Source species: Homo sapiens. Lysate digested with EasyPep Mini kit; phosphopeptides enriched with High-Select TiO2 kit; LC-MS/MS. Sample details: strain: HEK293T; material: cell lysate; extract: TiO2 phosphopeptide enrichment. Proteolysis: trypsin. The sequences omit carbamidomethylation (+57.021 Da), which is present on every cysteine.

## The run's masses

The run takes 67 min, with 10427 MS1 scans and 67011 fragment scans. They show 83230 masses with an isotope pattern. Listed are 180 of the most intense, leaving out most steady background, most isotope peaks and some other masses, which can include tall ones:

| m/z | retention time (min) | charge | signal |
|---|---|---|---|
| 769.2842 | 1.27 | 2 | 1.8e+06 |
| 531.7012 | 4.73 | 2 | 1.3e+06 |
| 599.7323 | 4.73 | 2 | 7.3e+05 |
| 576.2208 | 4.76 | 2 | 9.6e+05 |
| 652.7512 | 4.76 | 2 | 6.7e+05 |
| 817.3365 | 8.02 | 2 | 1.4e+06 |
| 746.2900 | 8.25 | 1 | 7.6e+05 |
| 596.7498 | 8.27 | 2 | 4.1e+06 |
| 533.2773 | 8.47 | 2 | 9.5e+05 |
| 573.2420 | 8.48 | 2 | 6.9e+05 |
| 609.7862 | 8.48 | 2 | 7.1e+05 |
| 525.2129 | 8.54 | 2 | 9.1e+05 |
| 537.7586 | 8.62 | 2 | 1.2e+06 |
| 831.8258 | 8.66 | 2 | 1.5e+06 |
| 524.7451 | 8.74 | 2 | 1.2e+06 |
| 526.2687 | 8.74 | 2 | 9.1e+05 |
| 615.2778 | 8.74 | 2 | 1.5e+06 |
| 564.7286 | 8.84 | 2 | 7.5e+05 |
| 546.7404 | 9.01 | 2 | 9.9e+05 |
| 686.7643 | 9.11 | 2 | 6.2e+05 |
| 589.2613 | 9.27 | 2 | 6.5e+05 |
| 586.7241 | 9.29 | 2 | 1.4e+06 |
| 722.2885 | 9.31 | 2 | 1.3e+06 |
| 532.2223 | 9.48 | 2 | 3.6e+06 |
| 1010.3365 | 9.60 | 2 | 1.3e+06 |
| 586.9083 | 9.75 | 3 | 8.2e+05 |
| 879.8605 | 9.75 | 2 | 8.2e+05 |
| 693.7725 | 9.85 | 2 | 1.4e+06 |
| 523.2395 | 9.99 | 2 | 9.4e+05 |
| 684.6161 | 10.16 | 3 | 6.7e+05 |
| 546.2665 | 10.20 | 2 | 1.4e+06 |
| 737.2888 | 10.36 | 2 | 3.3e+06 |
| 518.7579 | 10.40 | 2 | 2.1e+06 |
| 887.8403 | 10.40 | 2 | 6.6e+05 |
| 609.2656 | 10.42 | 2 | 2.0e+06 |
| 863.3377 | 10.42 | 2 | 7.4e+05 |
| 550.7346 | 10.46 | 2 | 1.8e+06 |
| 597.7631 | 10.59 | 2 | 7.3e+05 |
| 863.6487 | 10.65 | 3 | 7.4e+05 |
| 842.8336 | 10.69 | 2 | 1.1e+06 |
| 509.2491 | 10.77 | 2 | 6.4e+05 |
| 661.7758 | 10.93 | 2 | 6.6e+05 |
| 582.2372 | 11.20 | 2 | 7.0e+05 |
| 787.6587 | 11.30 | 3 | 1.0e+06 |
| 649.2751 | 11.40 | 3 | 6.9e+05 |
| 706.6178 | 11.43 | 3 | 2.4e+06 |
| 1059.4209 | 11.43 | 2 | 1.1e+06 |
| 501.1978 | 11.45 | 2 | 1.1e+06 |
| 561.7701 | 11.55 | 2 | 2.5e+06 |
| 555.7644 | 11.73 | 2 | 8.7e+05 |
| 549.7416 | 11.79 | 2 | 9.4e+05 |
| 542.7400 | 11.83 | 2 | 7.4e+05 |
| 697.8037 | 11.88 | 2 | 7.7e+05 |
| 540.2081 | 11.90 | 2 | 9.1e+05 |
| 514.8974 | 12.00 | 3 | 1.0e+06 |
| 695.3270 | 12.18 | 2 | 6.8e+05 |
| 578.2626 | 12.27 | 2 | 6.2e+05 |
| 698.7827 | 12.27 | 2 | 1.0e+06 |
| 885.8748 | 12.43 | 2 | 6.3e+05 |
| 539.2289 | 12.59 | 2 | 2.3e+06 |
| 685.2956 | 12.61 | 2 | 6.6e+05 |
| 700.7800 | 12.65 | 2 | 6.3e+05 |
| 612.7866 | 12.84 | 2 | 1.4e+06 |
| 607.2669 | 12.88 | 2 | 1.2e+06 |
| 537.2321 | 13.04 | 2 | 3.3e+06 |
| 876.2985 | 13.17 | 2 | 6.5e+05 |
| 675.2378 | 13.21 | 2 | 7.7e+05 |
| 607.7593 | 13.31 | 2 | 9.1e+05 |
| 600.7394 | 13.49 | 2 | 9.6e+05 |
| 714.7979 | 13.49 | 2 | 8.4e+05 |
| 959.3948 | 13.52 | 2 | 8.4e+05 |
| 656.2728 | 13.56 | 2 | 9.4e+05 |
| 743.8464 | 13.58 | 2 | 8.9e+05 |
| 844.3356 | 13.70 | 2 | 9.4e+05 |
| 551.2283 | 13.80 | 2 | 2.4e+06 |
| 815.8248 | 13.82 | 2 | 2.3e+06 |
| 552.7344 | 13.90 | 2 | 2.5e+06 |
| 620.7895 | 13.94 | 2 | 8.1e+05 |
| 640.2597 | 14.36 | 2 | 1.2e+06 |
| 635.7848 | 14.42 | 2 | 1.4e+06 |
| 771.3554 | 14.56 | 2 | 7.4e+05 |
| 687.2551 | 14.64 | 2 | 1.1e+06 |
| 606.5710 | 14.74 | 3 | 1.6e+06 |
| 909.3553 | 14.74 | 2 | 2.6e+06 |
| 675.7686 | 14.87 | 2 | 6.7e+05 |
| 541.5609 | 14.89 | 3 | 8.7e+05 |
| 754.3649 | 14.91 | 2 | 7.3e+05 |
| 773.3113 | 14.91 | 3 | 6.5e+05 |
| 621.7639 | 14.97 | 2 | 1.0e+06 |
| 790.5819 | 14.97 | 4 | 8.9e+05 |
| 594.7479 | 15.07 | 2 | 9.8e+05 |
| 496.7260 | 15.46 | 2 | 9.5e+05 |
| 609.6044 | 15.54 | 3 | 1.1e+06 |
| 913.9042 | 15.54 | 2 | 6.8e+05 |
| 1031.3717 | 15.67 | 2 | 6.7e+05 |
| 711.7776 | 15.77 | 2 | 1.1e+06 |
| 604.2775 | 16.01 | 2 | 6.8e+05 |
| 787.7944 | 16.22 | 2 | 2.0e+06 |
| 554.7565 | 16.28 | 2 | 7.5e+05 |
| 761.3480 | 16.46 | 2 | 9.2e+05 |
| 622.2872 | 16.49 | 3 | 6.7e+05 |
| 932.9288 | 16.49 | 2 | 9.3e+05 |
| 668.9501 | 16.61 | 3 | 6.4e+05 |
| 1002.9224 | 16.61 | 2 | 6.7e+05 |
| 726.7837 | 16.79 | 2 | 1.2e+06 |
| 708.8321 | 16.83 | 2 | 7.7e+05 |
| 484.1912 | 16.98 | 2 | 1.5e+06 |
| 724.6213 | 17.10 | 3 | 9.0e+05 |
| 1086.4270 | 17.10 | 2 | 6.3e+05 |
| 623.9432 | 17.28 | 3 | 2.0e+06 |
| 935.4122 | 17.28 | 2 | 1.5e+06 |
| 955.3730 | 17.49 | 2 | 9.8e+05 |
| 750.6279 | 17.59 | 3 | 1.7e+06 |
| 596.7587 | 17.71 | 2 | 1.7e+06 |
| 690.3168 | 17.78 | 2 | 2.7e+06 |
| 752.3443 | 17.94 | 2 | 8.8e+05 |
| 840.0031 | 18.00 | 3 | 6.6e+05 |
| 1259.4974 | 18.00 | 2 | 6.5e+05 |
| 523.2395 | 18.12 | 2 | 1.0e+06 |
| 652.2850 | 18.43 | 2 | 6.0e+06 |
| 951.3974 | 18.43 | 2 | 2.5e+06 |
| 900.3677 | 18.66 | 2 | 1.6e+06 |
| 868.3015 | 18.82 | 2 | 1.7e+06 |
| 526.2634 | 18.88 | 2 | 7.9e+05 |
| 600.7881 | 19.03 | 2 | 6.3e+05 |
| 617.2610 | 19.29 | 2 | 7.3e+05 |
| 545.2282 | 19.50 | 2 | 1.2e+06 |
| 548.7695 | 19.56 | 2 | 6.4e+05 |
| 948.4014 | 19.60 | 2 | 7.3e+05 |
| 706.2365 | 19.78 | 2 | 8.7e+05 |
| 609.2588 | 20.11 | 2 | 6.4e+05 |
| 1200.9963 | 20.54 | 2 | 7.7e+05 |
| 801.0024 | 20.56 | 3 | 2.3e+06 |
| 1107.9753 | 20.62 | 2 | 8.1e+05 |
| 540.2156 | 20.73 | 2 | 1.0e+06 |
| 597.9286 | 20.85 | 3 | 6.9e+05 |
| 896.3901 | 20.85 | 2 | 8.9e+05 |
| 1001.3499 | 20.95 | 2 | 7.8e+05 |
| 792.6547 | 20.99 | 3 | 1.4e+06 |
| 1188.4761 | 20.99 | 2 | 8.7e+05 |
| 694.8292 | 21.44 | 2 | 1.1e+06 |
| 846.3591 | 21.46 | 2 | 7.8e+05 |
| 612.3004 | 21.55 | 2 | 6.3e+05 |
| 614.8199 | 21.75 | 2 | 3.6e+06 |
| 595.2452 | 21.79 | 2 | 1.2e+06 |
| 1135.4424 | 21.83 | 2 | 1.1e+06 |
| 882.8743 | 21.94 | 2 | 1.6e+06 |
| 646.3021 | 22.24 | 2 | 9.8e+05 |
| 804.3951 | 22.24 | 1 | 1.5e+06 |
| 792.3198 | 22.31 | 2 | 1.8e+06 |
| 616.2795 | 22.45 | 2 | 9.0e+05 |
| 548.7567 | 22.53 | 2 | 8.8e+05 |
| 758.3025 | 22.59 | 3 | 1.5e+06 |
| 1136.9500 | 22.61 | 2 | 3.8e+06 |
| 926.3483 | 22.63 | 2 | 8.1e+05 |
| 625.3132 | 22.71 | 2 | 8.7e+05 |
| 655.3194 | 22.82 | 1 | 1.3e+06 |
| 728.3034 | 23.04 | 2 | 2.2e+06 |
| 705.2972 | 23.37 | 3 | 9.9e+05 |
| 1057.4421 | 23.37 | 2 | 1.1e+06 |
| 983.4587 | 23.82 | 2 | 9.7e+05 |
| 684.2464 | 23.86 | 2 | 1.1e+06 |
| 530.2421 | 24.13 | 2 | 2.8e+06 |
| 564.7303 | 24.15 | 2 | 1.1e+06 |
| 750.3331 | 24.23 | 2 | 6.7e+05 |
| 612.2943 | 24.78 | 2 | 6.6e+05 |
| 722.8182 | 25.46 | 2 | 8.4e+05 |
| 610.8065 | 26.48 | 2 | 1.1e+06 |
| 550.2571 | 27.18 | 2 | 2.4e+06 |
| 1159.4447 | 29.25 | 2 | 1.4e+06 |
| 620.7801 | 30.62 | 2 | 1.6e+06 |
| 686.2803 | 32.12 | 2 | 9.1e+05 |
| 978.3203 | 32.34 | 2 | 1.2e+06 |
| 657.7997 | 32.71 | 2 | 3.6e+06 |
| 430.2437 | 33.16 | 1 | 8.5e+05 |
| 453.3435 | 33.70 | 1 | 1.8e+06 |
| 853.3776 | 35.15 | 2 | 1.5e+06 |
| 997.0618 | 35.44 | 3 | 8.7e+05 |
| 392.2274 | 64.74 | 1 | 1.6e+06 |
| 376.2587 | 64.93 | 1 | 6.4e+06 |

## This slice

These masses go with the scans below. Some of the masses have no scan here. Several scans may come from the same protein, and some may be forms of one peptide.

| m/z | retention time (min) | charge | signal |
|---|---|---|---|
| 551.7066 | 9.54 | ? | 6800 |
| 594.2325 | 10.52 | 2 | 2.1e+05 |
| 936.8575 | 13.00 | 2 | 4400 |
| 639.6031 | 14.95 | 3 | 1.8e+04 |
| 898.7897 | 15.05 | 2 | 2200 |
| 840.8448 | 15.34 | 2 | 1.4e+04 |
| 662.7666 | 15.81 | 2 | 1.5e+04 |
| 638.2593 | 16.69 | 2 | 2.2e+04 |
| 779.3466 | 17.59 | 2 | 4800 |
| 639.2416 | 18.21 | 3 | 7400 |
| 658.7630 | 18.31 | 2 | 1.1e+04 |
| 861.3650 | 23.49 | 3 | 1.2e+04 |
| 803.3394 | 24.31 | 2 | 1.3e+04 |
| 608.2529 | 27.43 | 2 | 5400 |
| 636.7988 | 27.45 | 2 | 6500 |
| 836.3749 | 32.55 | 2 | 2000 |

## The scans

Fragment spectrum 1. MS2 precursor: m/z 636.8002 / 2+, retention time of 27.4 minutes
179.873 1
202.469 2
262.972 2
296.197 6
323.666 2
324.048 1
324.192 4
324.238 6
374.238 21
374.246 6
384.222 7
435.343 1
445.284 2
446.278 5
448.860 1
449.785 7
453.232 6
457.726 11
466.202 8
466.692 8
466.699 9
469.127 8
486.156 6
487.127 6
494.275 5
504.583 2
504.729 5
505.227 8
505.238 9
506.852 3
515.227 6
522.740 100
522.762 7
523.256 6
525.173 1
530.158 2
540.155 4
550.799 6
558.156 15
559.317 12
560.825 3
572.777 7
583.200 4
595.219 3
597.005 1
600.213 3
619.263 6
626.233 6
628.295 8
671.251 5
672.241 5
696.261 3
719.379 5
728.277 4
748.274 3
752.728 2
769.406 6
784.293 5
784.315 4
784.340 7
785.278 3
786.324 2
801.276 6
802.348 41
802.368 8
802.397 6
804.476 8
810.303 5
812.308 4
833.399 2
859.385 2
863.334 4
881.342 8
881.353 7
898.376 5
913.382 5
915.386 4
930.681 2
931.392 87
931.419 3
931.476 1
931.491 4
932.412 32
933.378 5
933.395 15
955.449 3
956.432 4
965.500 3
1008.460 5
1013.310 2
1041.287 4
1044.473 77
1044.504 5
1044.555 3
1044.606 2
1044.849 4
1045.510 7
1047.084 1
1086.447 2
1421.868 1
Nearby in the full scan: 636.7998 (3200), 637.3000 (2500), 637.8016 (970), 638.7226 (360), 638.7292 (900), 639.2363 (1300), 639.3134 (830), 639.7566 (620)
Identified fragments: 522.740 is y9++ | 931.392 is y8 | 1044.473 is y9 | 802.348 is y7 | 374.238 is y4 | 558.156 is internal EY(+79.97)NA | 559.317 is y6 | 881.342 is b7-H2O | 628.295 is precursor-NH3++ | 466.202 is y8++ | 453.232 is b4-H2O | 913.382 is y8-H2O | 810.303 is b6-H2O | 324.192 is b3-H2O | 696.261 is b5-H2O | 445.284 is y5
Candidates:
1. EVLEY(+79.97)NAIGGK, probability 0.99
Protein: Farnesyl pyrophosphate synthase (FDPS, P14324)

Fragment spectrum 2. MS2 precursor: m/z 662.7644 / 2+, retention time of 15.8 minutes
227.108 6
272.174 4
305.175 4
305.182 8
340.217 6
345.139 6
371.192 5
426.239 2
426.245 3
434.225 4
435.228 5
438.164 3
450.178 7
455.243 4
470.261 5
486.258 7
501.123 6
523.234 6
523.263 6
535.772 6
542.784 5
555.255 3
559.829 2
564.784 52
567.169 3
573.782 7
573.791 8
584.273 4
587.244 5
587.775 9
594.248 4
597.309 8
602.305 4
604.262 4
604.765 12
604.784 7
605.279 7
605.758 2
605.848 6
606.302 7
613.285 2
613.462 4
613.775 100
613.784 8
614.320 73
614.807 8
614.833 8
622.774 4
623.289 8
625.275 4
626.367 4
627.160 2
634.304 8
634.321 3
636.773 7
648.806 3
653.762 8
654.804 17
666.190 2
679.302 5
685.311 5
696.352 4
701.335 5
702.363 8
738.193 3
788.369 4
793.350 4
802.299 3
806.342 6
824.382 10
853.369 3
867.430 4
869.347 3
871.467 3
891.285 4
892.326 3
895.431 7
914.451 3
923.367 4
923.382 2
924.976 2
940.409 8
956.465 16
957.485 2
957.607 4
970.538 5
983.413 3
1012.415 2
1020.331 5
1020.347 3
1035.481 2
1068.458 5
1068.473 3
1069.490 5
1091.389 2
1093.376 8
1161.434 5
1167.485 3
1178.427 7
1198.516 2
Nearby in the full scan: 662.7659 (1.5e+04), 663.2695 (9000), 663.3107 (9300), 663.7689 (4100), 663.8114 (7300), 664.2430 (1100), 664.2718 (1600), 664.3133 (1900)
Identified fragments: 613.775 is precursor-H3PO4++ | 634.304 is y6 | 653.762 is precursor-H2O++ | 305.182 is y3 | 1178.427 is b10 | 434.225 is y4 | 891.285 is b7 | 1020.347 is b8 | 426.245 is b4-H3PO4 | 983.413 is y9-H3PO4 | 1091.389 is b9
Candidates:
1. SRLS(+79.97)S(+79.97)AEEASK, probability 0.60
2. S(+79.97)RLSS(+79.97)AEEASK, probability 0.30
These differ only in where the modification sits.
Protein: Protein FRA10AC1 (FRA10AC1, Q70Z53)

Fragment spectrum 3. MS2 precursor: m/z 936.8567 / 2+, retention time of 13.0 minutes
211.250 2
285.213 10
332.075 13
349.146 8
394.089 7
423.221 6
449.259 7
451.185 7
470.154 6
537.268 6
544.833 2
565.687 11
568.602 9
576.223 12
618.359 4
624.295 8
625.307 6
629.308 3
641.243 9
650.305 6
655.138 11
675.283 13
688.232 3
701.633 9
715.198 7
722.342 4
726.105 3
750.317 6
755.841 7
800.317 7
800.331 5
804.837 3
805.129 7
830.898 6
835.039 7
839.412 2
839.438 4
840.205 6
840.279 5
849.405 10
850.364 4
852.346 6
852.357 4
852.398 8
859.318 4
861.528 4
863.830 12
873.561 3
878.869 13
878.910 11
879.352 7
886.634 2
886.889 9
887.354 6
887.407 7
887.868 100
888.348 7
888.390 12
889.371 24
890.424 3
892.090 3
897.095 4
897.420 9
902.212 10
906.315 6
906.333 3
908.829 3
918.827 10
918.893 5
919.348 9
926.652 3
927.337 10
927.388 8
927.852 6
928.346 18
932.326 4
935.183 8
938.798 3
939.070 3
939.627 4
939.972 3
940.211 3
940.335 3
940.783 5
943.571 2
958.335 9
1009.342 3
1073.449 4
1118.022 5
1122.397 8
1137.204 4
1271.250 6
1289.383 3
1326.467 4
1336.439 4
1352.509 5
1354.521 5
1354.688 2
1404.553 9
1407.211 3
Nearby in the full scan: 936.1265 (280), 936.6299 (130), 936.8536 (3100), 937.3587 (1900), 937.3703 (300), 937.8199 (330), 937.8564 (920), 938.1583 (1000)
Identified fragments: 887.868 is precursor-H3PO4++ | 928.346 is precursor-NH3++ | 576.223 is b10-H3PO4++ | 624.295 is y5 | 349.146 is internal SNF | 650.305 is b5 | 906.315 is y7 | 423.221 is y3 | 927.852 is precursor-H2O++ | 537.268 is y4 | 1352.509 is b12-H3PO4 | 1336.439 is b11 | 852.357 is b7
Candidates:
1. RKPS(+79.97)TSDDS(+79.97)DSNFEK, probability 0.45
2. RKPSTS(+79.97)DDS(+79.97)DSNFEK, probability 0.15
3. RKPST(+79.97)SDDS(+79.97)DSNFEK, probability 0.15
4. RKPS(+79.97)TS(+79.97)DDSDSNFEK, probability 0.05
These differ only in where the modification sits.
Protein: DNA topoisomerase 2-alpha (TOP2A, P11388)

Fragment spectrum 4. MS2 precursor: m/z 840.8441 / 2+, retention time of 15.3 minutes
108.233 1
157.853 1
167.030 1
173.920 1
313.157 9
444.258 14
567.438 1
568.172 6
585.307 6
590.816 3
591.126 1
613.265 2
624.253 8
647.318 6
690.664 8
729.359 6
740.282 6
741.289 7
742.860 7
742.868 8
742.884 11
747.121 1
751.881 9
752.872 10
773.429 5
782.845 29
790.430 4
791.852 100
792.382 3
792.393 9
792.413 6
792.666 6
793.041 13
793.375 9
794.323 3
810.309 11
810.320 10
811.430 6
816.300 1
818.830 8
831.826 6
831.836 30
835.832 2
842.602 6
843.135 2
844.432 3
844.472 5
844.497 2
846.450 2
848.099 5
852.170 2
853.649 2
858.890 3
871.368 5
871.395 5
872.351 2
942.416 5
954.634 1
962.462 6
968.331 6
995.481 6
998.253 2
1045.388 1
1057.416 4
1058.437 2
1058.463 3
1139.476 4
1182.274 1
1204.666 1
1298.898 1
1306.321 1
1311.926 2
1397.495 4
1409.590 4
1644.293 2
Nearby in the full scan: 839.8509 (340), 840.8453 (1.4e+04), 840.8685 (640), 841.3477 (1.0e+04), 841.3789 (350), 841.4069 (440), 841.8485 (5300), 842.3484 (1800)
Identified fragments: 791.852 is precursor-H3PO4++ | 831.836 is precursor-H2O++ | 444.258 is y4 | 810.309 is b7 | 624.253 is b5 | 942.416 is y8 | 871.368 is y7 | 1057.416 is y9 | 844.432 is y8-H3PO4
Candidates:
1. RKGS(+79.97)DDAPYS(+79.97)PTAR, probability 0.85
Protein: Lysine-specific demethylase PHF2 (PHF2, O75151)

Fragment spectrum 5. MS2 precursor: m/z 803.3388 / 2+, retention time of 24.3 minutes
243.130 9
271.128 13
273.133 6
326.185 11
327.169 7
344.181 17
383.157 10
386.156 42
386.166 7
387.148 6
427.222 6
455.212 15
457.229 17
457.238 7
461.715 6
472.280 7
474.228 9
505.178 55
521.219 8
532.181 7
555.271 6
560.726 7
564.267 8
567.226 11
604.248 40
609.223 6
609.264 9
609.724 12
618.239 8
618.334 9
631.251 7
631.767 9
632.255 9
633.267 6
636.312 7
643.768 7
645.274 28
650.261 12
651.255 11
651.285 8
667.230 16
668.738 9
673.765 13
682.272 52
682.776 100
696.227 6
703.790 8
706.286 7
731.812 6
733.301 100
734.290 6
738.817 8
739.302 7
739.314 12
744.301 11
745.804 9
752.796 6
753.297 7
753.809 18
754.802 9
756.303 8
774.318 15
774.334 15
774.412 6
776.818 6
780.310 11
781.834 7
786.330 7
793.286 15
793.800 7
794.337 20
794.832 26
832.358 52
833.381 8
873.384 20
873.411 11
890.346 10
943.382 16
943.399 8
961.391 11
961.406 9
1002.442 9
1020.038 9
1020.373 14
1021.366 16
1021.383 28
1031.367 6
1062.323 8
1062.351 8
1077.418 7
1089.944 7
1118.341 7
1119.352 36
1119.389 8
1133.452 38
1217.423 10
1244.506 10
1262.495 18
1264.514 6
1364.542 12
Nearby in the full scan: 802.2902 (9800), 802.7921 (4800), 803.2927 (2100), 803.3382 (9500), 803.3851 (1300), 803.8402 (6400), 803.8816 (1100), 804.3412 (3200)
Identified fragments: 733.301 is y5 | 505.178 is y3 | 832.358 is y6 | 682.272 is y11++ | 604.248 is y4 | 1133.452 is y9 | 645.274 is b6 | 794.832 is precursor-NH3++ | 794.337 is precursor-H2O++ | 873.384 is b8 | 1262.495 is y10 | 457.229 is internal EVEV | 344.181 is b3 | 455.212 is b4-H2O | 774.318 is b7 | 673.765 is y11-NH3++ | 739.314 is y12++ isotope | 567.226 is y9++ | 1244.506 is y10-H2O | 961.406 is y7 | 1002.442 is b9 | 243.130 is b2 | 756.303 is b7-H2O | 738.817 is y12++ | 943.399 is y7-H2O
Candidates:
1. EITEGDEVEVY(+79.97)SR, probability 0.99
Protein: RNA-binding protein FXR2 (FXR2, P51116)

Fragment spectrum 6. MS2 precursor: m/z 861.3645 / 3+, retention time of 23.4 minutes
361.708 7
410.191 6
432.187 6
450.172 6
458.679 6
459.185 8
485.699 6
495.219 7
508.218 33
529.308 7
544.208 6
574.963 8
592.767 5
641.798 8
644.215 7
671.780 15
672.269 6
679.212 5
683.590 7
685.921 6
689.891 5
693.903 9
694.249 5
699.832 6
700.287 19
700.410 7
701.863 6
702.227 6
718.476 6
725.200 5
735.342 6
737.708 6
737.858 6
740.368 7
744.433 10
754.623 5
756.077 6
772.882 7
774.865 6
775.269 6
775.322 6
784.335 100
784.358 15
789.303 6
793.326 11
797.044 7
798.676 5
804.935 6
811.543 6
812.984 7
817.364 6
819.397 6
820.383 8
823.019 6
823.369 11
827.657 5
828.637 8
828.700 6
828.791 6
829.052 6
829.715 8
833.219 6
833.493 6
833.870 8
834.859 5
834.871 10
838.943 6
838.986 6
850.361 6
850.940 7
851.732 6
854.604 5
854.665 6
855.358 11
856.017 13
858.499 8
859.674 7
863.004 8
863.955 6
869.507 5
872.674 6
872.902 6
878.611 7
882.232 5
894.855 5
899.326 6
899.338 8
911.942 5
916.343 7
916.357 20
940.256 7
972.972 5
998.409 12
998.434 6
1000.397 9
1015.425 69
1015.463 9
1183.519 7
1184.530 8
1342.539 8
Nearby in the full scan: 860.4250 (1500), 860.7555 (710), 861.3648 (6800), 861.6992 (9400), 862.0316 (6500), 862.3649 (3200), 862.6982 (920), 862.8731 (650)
Identified fragments: 784.335 is y15++ | 1015.425 is b9 | 916.357 is b8 | 700.287 is y13++ | 671.780 is y12++ | 998.409 is b9-NH3 | 855.358 is precursor-H2O+++ | 1000.397 is y8 | 833.870 is y16++ | 1342.539 is y12 | 1184.530 is b11 isotope | 899.338 is y7 | 495.219 is y9-H3PO4++ | 1183.519 is b11 | 450.172 is y7++ | 899.326 is b8-NH3 | 828.700 is precursor-H3PO4+++ | 775.322 is y15-H2O++ | 735.342 is y15-H3PO4++ | 544.208 is y9++
Candidates:
1. QENCGAQQVPAGPGTSTPPS(+79.97)S(+79.97)PVR, probability 0.65
2. QENCGAQQVPAGPGTST(+79.97)PPSS(+79.97)PVR, probability 0.15
These differ only in where the modification sits.
Protein: tRNA-dihydrouridine(47) synthase [NAD(P)(+)]-like (DUS3L, Q96G46), if the peptide is right

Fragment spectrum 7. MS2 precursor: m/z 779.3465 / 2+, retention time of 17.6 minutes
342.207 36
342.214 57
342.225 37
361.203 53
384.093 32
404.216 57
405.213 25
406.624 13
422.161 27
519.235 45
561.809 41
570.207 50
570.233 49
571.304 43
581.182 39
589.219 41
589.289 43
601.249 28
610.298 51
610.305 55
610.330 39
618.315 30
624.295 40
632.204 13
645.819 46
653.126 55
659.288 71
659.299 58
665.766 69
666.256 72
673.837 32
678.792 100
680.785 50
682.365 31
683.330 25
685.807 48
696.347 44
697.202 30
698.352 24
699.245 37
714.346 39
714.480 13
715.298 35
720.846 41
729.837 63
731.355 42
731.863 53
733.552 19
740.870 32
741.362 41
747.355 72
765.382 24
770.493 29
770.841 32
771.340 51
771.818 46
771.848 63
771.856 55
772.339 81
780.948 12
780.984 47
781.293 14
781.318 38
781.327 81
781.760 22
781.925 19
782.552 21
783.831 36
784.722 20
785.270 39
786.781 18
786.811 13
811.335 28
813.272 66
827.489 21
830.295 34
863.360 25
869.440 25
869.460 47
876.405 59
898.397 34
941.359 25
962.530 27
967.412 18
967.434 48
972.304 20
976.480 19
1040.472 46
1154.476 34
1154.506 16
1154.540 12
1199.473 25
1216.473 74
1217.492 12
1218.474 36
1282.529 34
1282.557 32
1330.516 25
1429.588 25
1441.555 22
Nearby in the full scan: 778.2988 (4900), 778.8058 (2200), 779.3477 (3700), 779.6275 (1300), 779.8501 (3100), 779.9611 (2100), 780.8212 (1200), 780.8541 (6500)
Identified fragments: 1216.473 is y9 | 747.355 is y6 | 665.766 is y10++ | 771.848 is precursor-NH3++ 2nd isotope | 876.405 is y7 | 404.216 is y3 | 342.214 is b3 | 771.340 is precursor-NH3++ isotope | 519.235 is y4 | 715.298 is y11++ | 1154.476 is b9 | 1282.529 is b10 | 770.841 is precursor-NH3++ | 618.315 is y5 | 811.335 is b6 | 1429.588 is y11 | 1199.473 is y9-NH3 | 1330.516 is y10
Candidates:
1. KVNPY(+79.97)EEVDQEK, probability 0.99
Protein: Mitochondrial genome maintenance exonuclease 1 (MGME1, Q9BQP7)

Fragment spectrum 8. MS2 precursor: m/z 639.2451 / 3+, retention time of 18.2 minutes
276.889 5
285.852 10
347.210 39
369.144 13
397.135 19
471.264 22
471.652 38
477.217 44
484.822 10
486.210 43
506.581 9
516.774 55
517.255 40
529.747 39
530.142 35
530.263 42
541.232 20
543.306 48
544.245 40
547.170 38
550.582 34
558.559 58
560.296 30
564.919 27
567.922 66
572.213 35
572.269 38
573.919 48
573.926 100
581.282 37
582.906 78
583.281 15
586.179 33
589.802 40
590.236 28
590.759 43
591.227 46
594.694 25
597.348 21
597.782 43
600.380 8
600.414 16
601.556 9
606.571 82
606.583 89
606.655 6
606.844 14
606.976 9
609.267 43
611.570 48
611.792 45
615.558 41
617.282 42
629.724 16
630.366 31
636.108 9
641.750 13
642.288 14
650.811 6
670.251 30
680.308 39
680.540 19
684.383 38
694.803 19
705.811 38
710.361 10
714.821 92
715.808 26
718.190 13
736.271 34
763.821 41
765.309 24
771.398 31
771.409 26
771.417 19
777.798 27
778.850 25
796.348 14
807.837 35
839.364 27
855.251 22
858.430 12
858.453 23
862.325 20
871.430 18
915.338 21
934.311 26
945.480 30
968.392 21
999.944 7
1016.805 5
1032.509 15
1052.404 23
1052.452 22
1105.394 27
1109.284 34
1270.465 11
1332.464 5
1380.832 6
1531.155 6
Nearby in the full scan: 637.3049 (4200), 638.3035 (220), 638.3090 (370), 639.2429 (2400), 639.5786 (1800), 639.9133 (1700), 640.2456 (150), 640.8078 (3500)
Identified fragments: 606.583 is precursor-H3PO4+++ | 763.821 is y14-H3PO4++ | 347.210 is y3 | 680.308 is y13-H3PO4++ | 684.383 is y6 | 572.269 is y11-H2O++ | 581.282 is y11++ | 736.271 is b14-H3PO4++ | 945.480 is y9 | 771.409 is y7 | 858.453 is y8 | 597.348 is y5 | 1032.509 is y10
Candidates:
1. AGYS(+79.97)T(+79.97)DESSSSSLHATR, probability 0.60
2. AGY(+79.97)S(+79.97)TDESSSSSLHATR, probability 0.15
3. AGY(+79.97)ST(+79.97)DESSSSSLHATR, probability 0.15
These differ only in where the modification sits.
Protein: RNA-binding protein FXR2 (FXR2, P51116)

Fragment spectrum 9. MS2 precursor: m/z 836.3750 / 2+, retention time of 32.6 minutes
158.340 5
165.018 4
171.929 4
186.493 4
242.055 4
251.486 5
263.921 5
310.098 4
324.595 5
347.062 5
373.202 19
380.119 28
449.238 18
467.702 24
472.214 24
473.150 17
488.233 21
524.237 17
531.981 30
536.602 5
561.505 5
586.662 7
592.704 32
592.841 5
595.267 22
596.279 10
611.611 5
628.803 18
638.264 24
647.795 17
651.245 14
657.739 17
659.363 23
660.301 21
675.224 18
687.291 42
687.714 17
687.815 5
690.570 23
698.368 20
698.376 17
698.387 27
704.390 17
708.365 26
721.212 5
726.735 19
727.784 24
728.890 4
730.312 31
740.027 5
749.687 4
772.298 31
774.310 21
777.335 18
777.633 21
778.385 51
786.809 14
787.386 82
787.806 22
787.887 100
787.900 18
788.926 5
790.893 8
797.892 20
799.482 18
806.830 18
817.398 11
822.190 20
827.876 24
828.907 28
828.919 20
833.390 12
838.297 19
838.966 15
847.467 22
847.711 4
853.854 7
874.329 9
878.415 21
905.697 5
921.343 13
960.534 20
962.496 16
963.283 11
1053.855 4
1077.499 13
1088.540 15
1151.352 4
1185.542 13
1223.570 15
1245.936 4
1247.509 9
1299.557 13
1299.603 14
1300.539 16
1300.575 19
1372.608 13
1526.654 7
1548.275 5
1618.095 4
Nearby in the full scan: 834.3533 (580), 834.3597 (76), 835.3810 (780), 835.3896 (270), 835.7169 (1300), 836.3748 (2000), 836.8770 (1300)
Identified fragments: 787.887 is precursor-H3PO4++ isotope | 787.386 is precursor-H3PO4++ | 827.876 is precursor-NH3++ | 595.267 is b4 | 488.233 is y4 | 373.202 is y3 | 698.376 is y6 | 1077.499 is y9 | 1372.608 is y11 | 1299.557 is b10
Candidates:
1. WLKS(+79.97)PTT(+79.97)PIDPEK, probability 0.70
2. WLKS(+79.97)PT(+79.97)TPIDPEK, probability 0.15
These differ only in where the modification sits.
Protein: Calmodulin-regulated spectrin-associated protein 2 (CAMSAP2, Q08AD1)

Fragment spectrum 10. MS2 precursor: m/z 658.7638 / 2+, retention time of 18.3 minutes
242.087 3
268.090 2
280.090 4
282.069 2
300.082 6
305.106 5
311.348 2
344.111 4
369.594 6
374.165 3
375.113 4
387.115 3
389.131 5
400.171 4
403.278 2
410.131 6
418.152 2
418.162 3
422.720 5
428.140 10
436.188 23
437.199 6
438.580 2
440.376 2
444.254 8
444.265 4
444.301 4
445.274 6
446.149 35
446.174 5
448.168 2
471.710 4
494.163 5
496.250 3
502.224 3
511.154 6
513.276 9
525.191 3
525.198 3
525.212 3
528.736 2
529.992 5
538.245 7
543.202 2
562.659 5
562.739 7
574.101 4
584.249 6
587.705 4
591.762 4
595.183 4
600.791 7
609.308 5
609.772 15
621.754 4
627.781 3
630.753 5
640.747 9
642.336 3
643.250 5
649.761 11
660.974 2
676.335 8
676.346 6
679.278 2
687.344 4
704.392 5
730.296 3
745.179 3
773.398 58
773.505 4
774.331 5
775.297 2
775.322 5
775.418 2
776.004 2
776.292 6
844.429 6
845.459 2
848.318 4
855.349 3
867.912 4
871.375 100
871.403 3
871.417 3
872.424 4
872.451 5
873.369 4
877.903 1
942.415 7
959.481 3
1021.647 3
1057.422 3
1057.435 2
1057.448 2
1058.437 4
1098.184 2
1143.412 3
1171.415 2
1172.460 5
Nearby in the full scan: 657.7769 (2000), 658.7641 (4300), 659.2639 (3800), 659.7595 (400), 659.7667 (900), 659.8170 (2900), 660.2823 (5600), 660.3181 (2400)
Relative to scan 4, the neutral mass is about 364.16 Da lighter. Recurring here: that scan's y4, y7, y8 and y9. Shifted by that mass: that scan's b7 to 446.149 (b5 here).
Identified fragments: 871.375 is y7 | 773.398 is y7-H3PO4 | 446.149 is b5 | 436.188 is y7++ | 609.772 is precursor-H3PO4++ | 649.761 is precursor-H2O++ | 428.140 is b5-H2O | 513.276 is y5-H3PO4 | 444.254 is y4 | 942.415 is y8 | 844.429 is y8-H3PO4 | 676.346 is y6-H3PO4 | 389.131 is internal SDDA | 422.720 is y8-H3PO4++ | 1172.460 is y10 | 774.331 is y6 | 471.710 is y8++ | 375.113 is b4 | 525.191 is b6-H2O | 1057.435 is y9 | 543.202 is b6 | 775.297 is b8-H3PO4
Candidates:
1. GSDDAPYS(+79.97)PTAR, probability 0.98
Protein: Lysine-specific demethylase PHF2 (PHF2, O75151)

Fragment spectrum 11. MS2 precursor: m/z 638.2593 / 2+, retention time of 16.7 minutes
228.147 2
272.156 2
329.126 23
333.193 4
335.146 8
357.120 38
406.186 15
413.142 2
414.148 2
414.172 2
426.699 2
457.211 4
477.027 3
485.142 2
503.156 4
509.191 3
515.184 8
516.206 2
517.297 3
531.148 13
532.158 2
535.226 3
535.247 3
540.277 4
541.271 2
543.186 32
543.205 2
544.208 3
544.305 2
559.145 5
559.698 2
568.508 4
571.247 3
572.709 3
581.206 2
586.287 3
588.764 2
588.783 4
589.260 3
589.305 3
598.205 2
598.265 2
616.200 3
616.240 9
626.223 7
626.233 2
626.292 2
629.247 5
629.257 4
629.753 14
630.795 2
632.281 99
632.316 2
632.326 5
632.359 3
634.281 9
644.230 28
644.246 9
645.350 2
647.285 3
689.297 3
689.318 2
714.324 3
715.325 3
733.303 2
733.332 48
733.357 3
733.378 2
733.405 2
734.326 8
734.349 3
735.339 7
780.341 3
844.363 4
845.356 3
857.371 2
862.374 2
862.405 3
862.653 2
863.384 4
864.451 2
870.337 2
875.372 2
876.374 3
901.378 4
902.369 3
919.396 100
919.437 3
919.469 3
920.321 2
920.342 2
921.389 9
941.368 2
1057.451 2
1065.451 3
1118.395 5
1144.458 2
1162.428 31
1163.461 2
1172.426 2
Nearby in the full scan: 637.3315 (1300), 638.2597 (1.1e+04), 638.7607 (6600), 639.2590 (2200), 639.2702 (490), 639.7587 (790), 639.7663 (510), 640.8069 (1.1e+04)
Identified fragments: 919.396 is y8 | 632.281 is y5 | 733.332 is y6 | 357.120 is b2 | 543.186 is b4 | 1162.428 is y9 | 644.230 is b5 | 329.126 is a2 | 406.186 is y3 | 629.753 is precursor-NH3++ | 531.148 is internal Y(+79.97)GET | 616.240 is a5 | 335.146 is y2 | 626.223 is b5-H2O | 629.247 is precursor-H2O++ | 901.378 is y8-H2O | 844.363 is y7-H2O | 715.325 is y6-H2O | 572.709 is y9-H2O++ | 535.226 is y4 | 845.356 is y7-NH3 | 902.369 is y8-NH3 | 589.260 is precursor-H3PO4++ | 862.374 is y7 | 941.368 is b8 | 414.148 is b3 | 870.337 is b7
Candidates:
1. IY(+79.97)GETPEACR, probability 0.99
Protein: RNA-binding protein FXR2 (FXR2, P51116)

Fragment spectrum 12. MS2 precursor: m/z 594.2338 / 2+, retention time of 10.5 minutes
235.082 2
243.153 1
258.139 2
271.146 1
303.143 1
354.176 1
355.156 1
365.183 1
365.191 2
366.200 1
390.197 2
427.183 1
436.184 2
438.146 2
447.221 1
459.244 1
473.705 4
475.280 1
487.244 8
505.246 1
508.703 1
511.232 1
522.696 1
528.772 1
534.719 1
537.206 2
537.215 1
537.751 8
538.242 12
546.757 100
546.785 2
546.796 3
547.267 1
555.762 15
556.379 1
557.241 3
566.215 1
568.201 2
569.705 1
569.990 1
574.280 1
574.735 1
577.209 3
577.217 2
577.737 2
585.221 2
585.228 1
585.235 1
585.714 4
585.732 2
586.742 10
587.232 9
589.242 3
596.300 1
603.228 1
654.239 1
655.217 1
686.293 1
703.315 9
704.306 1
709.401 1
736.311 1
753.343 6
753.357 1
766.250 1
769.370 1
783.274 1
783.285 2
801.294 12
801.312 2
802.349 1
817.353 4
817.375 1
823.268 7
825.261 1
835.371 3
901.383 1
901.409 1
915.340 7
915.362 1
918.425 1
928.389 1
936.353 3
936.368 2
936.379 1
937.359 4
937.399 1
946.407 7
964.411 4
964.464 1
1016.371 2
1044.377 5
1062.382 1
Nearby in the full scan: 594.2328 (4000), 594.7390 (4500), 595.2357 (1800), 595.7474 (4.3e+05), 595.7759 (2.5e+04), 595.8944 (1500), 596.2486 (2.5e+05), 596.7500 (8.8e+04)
Identified fragments: 823.268 is y6 | 585.714 is precursor-NH3++ | 936.353 is y7 | 537.206 is y8++ | 436.184 is y3 | 365.191 is b3 | 235.082 is b2-NH3 | 766.250 is y5 | 585.228 is precursor-H2O++
Candidates:
1. NHLGSY(+79.97)ECK, probability 0.90
Protein: Splicing factor 3A subunit 2 (SF3A2, Q15428)

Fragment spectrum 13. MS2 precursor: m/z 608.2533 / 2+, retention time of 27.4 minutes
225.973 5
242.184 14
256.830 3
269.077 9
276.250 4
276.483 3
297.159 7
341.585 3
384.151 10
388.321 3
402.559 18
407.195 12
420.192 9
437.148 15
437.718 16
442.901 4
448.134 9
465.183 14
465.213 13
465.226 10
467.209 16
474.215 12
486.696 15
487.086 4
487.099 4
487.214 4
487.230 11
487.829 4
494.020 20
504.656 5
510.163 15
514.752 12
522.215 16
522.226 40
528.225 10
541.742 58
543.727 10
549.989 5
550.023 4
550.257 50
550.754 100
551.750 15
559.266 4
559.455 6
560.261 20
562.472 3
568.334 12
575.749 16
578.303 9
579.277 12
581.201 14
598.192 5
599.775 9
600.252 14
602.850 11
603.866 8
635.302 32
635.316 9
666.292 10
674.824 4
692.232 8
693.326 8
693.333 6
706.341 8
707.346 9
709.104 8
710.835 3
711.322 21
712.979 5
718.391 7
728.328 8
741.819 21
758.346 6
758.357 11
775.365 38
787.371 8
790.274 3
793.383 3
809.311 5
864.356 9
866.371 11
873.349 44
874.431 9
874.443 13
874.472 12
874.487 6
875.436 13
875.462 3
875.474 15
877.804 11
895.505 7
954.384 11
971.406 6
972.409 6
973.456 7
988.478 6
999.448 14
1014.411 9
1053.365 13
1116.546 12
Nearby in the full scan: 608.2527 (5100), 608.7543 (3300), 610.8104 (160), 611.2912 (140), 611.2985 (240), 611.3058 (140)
Identified fragments: 873.349 is y7 | 522.226 is y4 | 775.365 is y7-H3PO4 | 635.302 is y5 | 711.322 is b7-H3PO4 | 437.718 is y8-H3PO4++ | 510.163 is b4 | 581.201 is b5 | 407.195 is y3 | 954.384 is y8-H2O | 543.727 is y9++ | 874.431 is y8-H3PO4 | 706.341 is y6 | 988.478 is y9-H3PO4 | 972.409 is y8 | 971.406 is b9-H3PO4 | 809.311 is b7 | 559.266 is precursor-H3PO4++
Candidates:
1. ENVS(+79.97)ALDMEK, probability 0.99
Protein: Pinin (PNN, Q9H307)

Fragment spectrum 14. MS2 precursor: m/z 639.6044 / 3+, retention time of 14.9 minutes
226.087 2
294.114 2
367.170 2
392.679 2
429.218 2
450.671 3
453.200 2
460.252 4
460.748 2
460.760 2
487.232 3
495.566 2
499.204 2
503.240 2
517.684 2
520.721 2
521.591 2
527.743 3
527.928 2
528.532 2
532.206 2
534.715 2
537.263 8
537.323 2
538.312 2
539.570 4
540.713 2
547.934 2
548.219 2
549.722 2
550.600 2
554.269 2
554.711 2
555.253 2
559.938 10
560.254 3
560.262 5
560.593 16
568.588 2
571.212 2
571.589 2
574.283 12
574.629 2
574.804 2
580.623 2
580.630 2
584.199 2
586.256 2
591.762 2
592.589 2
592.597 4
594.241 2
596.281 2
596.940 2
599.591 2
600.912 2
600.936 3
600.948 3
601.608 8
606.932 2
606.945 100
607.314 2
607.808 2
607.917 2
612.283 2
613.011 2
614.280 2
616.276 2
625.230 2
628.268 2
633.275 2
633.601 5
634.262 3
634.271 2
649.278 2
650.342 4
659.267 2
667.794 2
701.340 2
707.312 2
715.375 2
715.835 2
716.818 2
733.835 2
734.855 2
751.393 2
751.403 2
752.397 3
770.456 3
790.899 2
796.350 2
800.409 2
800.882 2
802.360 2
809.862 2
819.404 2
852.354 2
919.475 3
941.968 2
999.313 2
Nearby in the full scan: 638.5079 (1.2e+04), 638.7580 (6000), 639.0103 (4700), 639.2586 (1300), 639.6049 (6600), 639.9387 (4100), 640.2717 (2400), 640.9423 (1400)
Identified fragments: 606.945 is precursor-H3PO4+++ | 537.263 is y5 | 633.601 is precursor-H2O+++ | 460.252 is y9++ | 650.342 is y6 | 450.671 is b8-H3PO4++ | 919.475 is y9 | 560.254 is y15+++ | 733.835 is y13++ | 499.204 is b9-H3PO4++ | 367.170 is b7-H3PO4++ | 790.899 is y15-H3PO4++ | 534.715 is b10-H3PO4++ | 625.230 is b11-H2O++ | 751.393 is y7 | 596.281 is b6-H3PO4 | 612.283 is y11++
Candidates:
1. AS(+79.97)PDSRHS(+79.97)PATISSSTR, probability 0.95
Protein: T-box transcription factor TBX3 (TBX3, O15119)

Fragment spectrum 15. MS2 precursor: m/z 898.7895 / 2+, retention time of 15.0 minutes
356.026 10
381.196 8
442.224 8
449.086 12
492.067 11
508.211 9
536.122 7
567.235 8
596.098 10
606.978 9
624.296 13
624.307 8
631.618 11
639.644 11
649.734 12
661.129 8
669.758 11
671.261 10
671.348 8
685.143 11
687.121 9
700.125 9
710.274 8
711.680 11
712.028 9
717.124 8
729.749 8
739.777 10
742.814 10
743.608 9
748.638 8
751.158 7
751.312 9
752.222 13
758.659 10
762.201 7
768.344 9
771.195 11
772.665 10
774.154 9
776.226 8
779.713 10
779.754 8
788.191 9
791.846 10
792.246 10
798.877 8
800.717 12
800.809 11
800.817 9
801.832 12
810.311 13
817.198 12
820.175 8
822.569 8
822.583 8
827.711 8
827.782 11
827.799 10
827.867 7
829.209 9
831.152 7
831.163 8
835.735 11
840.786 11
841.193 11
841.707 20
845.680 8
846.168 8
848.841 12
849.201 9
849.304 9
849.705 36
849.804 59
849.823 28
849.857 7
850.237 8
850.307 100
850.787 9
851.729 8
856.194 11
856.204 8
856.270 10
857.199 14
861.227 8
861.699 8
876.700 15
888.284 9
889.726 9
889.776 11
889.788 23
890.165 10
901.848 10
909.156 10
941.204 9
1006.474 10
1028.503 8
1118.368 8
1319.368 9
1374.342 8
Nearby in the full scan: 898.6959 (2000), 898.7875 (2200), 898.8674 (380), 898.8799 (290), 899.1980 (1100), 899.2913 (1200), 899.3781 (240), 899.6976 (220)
Identified fragments: 849.804 is precursor-H3PO4++ | 889.788 is precursor-H2O++ | 624.296 is y5 | 752.222 is b12-H2O++ | 776.226 is b6 | 1118.368 is y9-H2O | 1374.342 is b11
Candidates:
1. KPS(+79.97)TS(+79.97)DDS(+79.97)DSNFEK, probability 0.20
2. KPS(+79.97)T(+79.97)SDDS(+79.97)DSNFEK, probability 0.05
These differ only in where the modification sits.
Protein: DNA topoisomerase 2-alpha (TOP2A, P11388), if the peptide is right

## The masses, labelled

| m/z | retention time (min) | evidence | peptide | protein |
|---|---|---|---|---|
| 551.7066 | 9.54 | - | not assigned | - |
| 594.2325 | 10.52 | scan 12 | NHLGSY(+79.97)ECK | SF3A2 |
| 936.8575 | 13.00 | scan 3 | RKPS(+79.97)TSDDS(+79.97)DSNFEK (site uncertain) | TOP2A |
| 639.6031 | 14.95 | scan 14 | AS(+79.97)PDSRHS(+79.97)PATISSSTR | TBX3 |
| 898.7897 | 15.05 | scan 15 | KPS(+79.97)TS(+79.97)DDS(+79.97)DSNFEK (only a guess) | TOP2A, if the peptide is right |
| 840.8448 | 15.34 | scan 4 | RKGS(+79.97)DDAPYS(+79.97)PTAR | PHF2 |
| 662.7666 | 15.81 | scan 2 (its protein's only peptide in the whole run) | SRLS(+79.97)S(+79.97)AEEASK (site uncertain) | FRA10AC1 (rests on one peptide) |
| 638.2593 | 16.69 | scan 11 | IY(+79.97)GETPEACR | FXR2 |
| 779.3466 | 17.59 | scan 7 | KVNPY(+79.97)EEVDQEK | MGME1 |
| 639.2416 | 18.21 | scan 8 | AGYS(+79.97)T(+79.97)DESSSSSLHATR (site uncertain) | FXR2 |
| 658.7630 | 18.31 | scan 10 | GSDDAPYS(+79.97)PTAR | PHF2 |
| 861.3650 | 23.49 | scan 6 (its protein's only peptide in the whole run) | QENCGAQQVPAGPGTSTPPS(+79.97)S(+79.97)PVR (uncertain) | DUS3L, if the peptide is right (rests on one peptide) |
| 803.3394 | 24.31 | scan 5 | EITEGDEVEVY(+79.97)SR | FXR2 |
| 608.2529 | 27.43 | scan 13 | ENVS(+79.97)ALDMEK | PNN |
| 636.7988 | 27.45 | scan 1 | EVLEY(+79.97)NAIGGK | FDPS |
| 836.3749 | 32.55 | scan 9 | WLKS(+79.97)PTT(+79.97)PIDPEK (site uncertain) | CAMSAP2 |

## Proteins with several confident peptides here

- Scans 4 and 10: 2 peptides of Lysine-specific demethylase PHF2 (PHF2, O75151). These scans cover residues 896-909 of its 1096 residues.
- Scans 5, 8 and 11: 3 peptides of RNA-binding protein FXR2 (FXR2, P51116). These scans cover residues 68-80, 274-283 and 407-423 of its 673 residues.